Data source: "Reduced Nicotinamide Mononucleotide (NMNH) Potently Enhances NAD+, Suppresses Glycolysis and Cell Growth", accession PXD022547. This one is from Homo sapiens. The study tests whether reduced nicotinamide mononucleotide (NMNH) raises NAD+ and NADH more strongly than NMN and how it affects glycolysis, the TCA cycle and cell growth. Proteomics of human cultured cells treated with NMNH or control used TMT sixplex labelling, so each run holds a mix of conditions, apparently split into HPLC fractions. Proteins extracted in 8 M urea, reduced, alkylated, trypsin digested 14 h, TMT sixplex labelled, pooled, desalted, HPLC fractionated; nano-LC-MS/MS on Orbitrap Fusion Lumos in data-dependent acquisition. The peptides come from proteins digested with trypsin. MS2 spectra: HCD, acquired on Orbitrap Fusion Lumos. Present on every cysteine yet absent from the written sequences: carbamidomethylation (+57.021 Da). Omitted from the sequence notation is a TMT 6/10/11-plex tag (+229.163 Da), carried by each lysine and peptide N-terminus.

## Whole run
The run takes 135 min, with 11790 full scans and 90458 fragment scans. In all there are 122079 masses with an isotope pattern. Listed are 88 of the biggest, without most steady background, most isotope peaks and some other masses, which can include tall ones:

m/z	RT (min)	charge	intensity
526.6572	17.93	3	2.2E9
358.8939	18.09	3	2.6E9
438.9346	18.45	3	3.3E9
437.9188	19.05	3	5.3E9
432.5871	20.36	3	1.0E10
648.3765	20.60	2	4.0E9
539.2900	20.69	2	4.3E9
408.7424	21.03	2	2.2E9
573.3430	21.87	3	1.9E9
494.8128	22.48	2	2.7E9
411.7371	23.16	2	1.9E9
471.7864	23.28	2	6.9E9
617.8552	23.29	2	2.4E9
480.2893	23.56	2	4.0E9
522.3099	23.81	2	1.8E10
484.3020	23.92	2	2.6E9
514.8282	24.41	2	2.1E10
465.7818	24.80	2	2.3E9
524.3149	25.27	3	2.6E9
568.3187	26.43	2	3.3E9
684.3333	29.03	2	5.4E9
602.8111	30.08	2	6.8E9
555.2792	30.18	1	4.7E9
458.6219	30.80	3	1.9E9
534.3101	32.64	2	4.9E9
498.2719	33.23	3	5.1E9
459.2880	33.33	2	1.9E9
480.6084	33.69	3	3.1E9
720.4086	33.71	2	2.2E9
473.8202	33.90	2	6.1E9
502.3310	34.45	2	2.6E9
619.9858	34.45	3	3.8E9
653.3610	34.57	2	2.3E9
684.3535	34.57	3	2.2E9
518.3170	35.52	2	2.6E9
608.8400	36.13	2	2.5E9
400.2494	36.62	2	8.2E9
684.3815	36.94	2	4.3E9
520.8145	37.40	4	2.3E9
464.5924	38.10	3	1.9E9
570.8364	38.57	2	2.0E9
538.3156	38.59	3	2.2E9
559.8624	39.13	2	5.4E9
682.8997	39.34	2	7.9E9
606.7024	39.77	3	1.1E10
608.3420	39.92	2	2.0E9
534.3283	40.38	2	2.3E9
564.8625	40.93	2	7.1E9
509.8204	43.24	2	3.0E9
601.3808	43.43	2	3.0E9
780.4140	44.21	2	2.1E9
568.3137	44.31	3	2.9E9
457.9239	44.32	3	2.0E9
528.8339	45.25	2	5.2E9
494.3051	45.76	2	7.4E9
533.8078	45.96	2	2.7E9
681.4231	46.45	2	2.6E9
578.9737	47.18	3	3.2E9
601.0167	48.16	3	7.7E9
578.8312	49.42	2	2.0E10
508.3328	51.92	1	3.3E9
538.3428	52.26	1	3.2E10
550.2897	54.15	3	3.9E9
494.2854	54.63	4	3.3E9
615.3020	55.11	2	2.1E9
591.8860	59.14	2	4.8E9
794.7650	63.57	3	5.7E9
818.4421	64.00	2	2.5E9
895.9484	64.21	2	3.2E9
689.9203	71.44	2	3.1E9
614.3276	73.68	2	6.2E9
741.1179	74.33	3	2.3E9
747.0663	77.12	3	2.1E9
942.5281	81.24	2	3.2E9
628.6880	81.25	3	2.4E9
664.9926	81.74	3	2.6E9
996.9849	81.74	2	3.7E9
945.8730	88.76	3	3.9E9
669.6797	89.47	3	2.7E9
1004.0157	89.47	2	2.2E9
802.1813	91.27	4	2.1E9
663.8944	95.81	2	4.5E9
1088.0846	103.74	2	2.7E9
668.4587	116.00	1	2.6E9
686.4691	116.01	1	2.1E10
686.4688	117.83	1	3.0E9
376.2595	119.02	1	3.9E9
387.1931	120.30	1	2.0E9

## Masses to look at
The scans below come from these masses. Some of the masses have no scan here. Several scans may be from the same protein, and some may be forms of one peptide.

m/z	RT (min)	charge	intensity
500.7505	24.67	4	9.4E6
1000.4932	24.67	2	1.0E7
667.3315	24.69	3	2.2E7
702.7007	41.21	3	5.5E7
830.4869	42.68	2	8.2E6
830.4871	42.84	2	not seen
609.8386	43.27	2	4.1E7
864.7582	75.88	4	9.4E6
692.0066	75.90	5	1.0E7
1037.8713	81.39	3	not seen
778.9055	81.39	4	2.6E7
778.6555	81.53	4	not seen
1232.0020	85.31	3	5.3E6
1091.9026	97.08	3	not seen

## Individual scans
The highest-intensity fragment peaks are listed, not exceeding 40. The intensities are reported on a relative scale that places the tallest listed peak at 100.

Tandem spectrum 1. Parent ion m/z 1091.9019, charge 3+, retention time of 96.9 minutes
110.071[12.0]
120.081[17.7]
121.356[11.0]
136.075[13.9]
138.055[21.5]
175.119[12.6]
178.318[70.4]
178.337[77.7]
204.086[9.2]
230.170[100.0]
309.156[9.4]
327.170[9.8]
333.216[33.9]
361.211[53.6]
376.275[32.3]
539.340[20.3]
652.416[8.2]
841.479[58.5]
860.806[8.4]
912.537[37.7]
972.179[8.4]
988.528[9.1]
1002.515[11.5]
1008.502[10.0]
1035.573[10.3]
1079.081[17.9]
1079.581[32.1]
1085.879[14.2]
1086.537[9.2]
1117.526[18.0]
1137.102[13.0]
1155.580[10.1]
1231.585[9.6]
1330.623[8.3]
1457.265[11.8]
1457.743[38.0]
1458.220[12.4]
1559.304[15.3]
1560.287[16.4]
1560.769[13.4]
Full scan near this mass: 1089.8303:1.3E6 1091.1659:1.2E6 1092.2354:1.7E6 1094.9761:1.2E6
Candidate sequences:
1. MPTQSEVDNVFDTGLRDVQPYLYK | good, 90%
Peak annotations: whole tag 230.17 | y12++ 841.48 | b1+ 361.21 | y5+ 912.54 | a1+ 333.22 | y1+ 376.28 | y16++ iso1 1079.58 | y2+ 539.34 | y16++ 1079.08 | imm F 120.08 | imm Y 136.08 | b7+ 1002.52 | b9+ 1231.59

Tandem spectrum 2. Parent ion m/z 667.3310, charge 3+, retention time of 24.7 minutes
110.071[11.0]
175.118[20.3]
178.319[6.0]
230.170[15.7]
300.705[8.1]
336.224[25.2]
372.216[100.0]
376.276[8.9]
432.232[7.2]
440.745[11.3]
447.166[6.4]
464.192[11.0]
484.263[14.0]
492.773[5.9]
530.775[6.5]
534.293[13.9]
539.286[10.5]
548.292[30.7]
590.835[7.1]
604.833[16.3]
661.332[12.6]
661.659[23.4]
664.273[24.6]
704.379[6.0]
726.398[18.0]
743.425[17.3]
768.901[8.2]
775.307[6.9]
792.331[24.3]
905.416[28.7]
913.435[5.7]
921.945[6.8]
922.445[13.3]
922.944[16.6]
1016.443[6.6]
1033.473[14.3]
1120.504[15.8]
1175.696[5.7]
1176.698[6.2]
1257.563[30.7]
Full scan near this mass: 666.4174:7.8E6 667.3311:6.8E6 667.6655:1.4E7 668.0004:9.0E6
Candidate sequences:
1. LREDHSQLQAECER | firm, 99%
Peak annotations: b4++ 372.22 | b7++ 548.29 | y10+ 1257.56 | y7+ 905.42 | y5+ 664.27 | y6+ 792.33 | p-NH3+++ 661.66 | y1+ 175.12 | b4-NH3+ 726.40 | b4+ 743.43 | b8++ 604.83 | y9+ 1120.50 | whole tag 230.17 | y8+ 1033.47 | b6++ 484.26 | p-H2O+++ 661.33 | b5++ 440.75 | y3+ 464.19 | imm H 110.07 | b7-H2O++ 539.29 | b11++ 768.90 | b5-NH3++ 432.23 | y6-NH3+ 775.31 | y8-NH3+ 1016.44 | y3-NH3+ 447.17 | b10++ 704.38 | b13++ 913.44

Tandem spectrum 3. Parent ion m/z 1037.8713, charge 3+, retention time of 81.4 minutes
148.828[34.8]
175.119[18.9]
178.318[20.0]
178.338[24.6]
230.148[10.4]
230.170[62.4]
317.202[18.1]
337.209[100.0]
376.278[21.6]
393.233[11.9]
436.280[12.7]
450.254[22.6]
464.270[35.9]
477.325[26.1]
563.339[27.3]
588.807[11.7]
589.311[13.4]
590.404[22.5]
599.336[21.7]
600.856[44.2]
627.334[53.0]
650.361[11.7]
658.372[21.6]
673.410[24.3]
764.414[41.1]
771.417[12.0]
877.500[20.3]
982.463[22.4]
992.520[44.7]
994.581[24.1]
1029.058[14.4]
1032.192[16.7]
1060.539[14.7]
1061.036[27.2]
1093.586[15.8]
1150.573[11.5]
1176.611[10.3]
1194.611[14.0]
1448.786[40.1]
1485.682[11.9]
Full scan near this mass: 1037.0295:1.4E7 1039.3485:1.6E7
Candidate sequences:
1. YGISNIDTTIEGTSDDLTVVDAASLRR | firm, 99%
Peak annotations: y6++ 337.21 | whole tag 230.17 | b7+ 992.52 | y11++ 600.86 | b5+ 764.41 | b3+ 563.34 | y20++ iso1 1061.04 | y6+ 673.41 | b2+ 450.25 | y12++ 658.37 | b6+ 877.50 | y1+ 175.12 | p-NH3+++ 1032.19 | y20++ 1060.54 | b9+ 1194.61 | y7-NH3+ 771.42 | b1+ 393.23 | b9-H2O+ 1176.61
Likely also present: SFYPEEVSSMVLTK/2 at m/z 1038.06, with y1+ 376.28 | b2+ 464.27 | y2+ 477.33 | y3+ 590.40 | b3+ 627.33 | y7+ 994.58 | y11+ 1448.79

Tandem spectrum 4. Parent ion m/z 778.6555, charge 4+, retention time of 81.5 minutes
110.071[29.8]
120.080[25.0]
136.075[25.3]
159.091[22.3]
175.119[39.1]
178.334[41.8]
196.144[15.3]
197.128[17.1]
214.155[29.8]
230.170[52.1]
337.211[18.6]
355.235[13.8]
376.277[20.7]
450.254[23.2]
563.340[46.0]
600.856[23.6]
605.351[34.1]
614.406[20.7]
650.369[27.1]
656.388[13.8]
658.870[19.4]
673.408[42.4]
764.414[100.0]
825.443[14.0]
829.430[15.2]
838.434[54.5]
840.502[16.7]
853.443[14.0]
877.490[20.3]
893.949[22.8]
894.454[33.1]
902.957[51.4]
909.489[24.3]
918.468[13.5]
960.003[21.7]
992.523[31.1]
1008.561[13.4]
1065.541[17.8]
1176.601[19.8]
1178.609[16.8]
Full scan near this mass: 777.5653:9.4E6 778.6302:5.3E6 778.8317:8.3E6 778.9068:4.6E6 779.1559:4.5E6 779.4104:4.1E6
Same neutral mass as scan 3, in a different charge state and at about the same time. Shared peaks include scan 3's b3+, b5+, b6+, b7+, y1+, y6+, y6++ and y11++.
Candidate sequences:
1. YGISNIDTTIEGTSDDLTVVDAASLRR | good, 90%
Peak annotations: b5+ 764.41 | y16++ 838.43 | whole tag 230.17 | y17++ 902.96 | b3+ 563.34 | y6+ 673.41 | y1+ 175.12 | y17-H2O++ iso1 894.45 | b7+ 992.52 | b4+ 650.37 | imm Y 136.08 | y11++ 600.86 | b2+ 450.25 | y17-H2O++ 893.95 | b6+ 877.49 | b9-H2O+ 1176.60 | y6++ 337.21 | y16-H2O++ 829.43 | y6-NH3+ 656.39

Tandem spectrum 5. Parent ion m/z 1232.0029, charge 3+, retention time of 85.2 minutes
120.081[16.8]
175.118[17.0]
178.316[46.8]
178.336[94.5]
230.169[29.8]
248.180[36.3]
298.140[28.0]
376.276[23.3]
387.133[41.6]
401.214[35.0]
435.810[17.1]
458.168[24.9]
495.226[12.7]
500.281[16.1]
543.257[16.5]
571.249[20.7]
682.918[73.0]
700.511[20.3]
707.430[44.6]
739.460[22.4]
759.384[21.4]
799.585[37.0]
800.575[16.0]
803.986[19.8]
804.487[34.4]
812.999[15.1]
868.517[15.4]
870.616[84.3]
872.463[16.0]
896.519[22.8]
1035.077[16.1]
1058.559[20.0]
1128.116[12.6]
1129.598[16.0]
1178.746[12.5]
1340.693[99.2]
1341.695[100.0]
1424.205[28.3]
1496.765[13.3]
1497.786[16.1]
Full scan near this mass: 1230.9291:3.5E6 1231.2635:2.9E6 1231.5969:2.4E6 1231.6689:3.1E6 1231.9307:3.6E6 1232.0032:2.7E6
Candidate sequences:
1. LKVAPPNADLEQGFQEGVPNASVIMQVPER isolated at M+2 | firm, 99%
Peak annotations: y12+ iso1 1341.70 | y12+ 1340.69 | b4+ 870.62 | b9++ 682.92 | b3+ 799.59 | y3+ 401.21 | b11++ iso1 804.49 | whole tag 230.17 | b13++ 896.52 | b10++ 739.46 | y6+ 759.38 | b2+ 700.51 | y9+ 1058.56 | b11++ 803.99 | b4++ 435.81 | y1+ 175.12 | imm F 120.08 | y4+ 500.28 | y7+ 872.46 | y10+ 1129.60 | y14+ 1496.77 | b7+ 1178.75

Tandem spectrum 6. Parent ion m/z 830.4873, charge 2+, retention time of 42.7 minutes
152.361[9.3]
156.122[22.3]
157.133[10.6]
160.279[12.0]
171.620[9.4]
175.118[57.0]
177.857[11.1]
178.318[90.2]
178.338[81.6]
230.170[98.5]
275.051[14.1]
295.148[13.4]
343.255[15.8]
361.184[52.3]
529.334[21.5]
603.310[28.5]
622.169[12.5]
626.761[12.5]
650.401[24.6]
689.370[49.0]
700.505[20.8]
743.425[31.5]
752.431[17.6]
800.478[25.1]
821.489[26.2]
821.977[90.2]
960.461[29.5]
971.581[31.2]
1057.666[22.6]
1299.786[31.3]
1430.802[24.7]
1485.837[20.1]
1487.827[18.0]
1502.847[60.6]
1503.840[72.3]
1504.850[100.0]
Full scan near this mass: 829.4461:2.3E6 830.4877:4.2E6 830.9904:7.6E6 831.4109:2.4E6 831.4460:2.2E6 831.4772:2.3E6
Candidate sequences:
1. LKVEELEGER | firm, 98%
Peak annotations: whole tag 230.17 | p-NH3++ 821.98 | y1+ 175.12 | y3+ 361.18 | b9++ 743.43 | b7+ 1299.79 | y8+ 960.46 | y5+ 603.31 | p-H2O++ 821.49 | b7++ 650.40 | b5+ 1057.67 | b5++ 529.33 | b2+ 700.51 | b9+ 1485.84 | b1+ 343.26

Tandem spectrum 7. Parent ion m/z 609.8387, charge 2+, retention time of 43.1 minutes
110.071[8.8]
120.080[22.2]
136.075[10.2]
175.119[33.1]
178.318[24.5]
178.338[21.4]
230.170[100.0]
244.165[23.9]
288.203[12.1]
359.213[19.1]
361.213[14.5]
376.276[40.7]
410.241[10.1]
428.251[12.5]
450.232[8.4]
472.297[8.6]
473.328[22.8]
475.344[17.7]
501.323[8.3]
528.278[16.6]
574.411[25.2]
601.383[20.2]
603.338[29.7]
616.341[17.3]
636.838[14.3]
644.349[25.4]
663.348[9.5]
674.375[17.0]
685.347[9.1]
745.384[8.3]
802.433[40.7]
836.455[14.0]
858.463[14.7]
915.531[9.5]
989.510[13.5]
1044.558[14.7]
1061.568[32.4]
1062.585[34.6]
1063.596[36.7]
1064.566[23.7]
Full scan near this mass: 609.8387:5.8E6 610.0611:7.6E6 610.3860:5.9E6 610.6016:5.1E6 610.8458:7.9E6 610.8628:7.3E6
Candidate sequences:
1. MLEAQLER | firm, 99%
Peak annotations: whole tag 230.17 | b5+ 802.43 | y1+ 175.12 | b3+ 603.34 | y5+ 616.34 | b4+ 674.38 | y4-NH3+ 528.28 | y7+ 858.46 | b7+ 1044.56 | b1+ 361.21 | y6+ 745.38

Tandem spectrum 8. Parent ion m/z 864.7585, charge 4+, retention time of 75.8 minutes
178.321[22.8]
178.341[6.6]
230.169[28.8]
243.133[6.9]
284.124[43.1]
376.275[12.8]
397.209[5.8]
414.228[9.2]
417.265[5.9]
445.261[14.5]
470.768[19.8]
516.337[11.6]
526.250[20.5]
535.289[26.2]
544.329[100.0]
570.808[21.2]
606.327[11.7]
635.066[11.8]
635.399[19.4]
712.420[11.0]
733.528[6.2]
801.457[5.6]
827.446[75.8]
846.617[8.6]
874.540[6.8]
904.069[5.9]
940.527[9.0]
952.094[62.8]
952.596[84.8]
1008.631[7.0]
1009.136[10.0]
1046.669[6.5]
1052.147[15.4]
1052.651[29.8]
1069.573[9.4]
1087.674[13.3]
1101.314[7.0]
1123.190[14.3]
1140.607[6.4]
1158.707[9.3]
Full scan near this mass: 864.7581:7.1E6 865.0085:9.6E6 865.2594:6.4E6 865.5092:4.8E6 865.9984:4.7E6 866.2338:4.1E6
Candidate sequences:
1. GGTVPADLEAAAASLPSSKEVAELKK | firm, 99%
Peak annotations: b4+ 544.33 | y11++ iso1 952.60 | b7+ 827.45 | y11++ 952.09 | internal-PAD 284.12 | y13++ iso1 1052.65 | whole tag 230.17 | internal-PADLE 526.25 | y11+++ iso1 635.40 | y13++ 1052.15 | b3+ 445.26 | y15++ 1123.19 | y14++ 1087.67 | y1+ 376.28 | y11+++ 635.07 | a4+ 516.34 | b6+ 712.42 | y12++ iso1 1009.14 | b9+ 1069.57 | y16++ 1158.71 | b8+ 940.53 | y3+ 846.62 | y12++ 1008.63 | internal-LE 243.13 | b10+ 1140.61 | y2+ 733.53 | a3+ 417.27 | internal-PADL 397.21

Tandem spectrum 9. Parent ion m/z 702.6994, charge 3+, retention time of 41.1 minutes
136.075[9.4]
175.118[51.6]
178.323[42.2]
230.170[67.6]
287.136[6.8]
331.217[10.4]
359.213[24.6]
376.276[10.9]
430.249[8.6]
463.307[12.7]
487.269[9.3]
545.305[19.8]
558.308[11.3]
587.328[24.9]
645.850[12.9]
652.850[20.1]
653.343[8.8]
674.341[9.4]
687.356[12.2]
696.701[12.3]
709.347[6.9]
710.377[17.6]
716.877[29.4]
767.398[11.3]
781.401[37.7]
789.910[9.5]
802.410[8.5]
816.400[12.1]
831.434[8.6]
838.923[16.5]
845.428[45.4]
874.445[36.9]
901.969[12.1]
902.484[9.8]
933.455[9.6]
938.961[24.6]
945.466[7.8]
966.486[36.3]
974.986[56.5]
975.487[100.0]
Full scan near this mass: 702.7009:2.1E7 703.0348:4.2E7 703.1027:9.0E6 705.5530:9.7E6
Candidate sequences:
1. EAGAEEKMQEQLER | firm, 99%
Peak annotations: whole tag 230.17 | y1+ 175.12 | b11++ 845.43 | b10++ 781.40 | y13++ 874.45 | b13++ 966.49 | b9++ 716.88 | b7++ 587.33 | b1+ 359.21 | b8++ 652.85 | y4+ 545.31 | y9++ 710.38 | y12++ 838.92 | y8++ 645.85 | p-H2O+++ 696.70 | b5+ 687.36 | b12++ 901.97 | b6+ 816.40 | b4+ 558.31 | a1+ 331.22 | y7+ 933.46 | y5+ 674.34 | b3+ 487.27 | b2+ 430.25 | y6+ 802.41 | y2-NH3+ 287.14

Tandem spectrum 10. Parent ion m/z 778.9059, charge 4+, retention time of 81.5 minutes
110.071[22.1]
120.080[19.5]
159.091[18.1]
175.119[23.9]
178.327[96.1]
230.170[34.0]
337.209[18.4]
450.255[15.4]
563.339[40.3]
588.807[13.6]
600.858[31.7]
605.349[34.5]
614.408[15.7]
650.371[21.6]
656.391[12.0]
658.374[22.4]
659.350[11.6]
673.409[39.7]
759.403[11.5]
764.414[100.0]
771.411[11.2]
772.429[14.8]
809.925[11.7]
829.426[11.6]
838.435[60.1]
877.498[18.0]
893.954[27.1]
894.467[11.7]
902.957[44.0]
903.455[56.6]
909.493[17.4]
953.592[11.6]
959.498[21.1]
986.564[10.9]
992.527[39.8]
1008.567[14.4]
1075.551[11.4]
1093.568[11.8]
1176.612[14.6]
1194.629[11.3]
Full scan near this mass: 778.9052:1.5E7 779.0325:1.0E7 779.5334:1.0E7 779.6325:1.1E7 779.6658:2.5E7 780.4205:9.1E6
Candidate sequences:
1. YGISNIDTTIEGTSDDLTVVDAASLRR isolated at M+1 | firm, 99%
Peak annotations: b5+ 764.41 | y16++ 838.44 | y17++ iso1 903.46 | y17++ 902.96 | b3+ 563.34 | b7+ 992.53 | y6+ 673.41 | whole tag 230.17 | y11++ 600.86 | y17-H2O++ 893.95 | y1+ 175.12 | y12++ 658.37 | b4+ 650.37 | y18++ 959.50 | y6++ 337.21 | b6+ 877.50 | b2+ 450.26 | b9-H2O+ 1176.61 | y6-NH3+ 656.39 | b8+ 1093.57 | y15++ 809.93 | y16-H2O++ 829.43 | y14++ 759.40 | b8-H2O+ 1075.55 | b9+ 1194.63 | y7-NH3+ 771.41 | y9+ 986.56

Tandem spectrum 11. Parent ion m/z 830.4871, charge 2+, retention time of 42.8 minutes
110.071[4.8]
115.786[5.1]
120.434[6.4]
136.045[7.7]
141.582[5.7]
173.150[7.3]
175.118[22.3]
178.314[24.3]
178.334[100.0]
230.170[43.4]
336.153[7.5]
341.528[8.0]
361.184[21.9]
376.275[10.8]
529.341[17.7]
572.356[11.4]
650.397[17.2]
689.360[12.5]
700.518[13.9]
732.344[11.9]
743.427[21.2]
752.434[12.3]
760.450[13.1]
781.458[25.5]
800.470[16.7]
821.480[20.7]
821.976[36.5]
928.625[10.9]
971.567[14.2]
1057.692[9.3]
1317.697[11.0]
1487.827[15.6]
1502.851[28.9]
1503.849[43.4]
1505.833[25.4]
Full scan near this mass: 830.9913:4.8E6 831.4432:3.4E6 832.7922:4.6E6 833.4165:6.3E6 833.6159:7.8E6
The same precursor as scan 6 and at about the same time. The peaks in common include that scan's b2+, b5++, b7++, b9++, y1+ and y3+.
Candidate sequences:
1. LKVEELEGER | firm, 98%
Peak annotations: whole tag 230.17 | p-NH3++ 821.98 | y1+ 175.12 | y3+ 361.18 | b9++ 743.43 | p-H2O++ 821.48 | b5++ 529.34 | b7++ 650.40 | b2+ 700.52 | y6+ 732.34 | y9+ 1317.70 | b4+ 928.63

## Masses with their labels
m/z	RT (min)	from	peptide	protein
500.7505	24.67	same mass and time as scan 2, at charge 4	LREDHSQLQAECER	MAD1L1
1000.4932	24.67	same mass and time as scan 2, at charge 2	LREDHSQLQAECER	MAD1L1
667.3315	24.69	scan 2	LREDHSQLQAECER	MAD1L1
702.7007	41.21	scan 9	EAGAEEKMQEQLER	MAD1L1
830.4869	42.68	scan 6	LKVEELEGER	MAD1L1
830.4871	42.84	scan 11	LKVEELEGER	MAD1L1
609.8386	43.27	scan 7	MLEAQLER	MAD1L1
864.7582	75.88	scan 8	GGTVPADLEAAAASLPSSKEVAELKK	MAD1L1
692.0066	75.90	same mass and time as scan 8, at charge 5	GGTVPADLEAAAASLPSSKEVAELKK	MAD1L1
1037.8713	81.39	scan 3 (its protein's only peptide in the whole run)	YGISNIDTTIEGTSDDLTVVDAASLRR	MFF (rests on one peptide)
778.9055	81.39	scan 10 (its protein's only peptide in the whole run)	YGISNIDTTIEGTSDDLTVVDAASLRR isolated at M+1	MFF (rests on one peptide)
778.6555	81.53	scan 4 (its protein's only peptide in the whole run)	YGISNIDTTIEGTSDDLTVVDAASLRR	MFF (rests on one peptide)
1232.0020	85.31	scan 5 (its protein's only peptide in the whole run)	LKVAPPNADLEQGFQEGVPNASVIMQVPER isolated at M+2	MFF (rests on one peptide)
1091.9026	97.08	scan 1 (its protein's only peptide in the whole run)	MPTQSEVDNVFDTGLRDVQPYLYK	ATG101 (rests on one peptide)

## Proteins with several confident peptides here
- Scans 2, 6, 7, 8, 9 and 11: 5 peptides of Mitotic spindle assembly checkpoint protein MAD1 (MAD1L1, Q9Y6D9). These scans cover residues 117-130, 503-512, 521-528, 557-570 and 581-606 of its 718 residues.
- Scans 3, 4, 5 and 10: 2 peptides of Mitochondrial fission factor (MFF, Q9GZY8). These scans cover residues 53-82 and 272-298 of its 342 residues.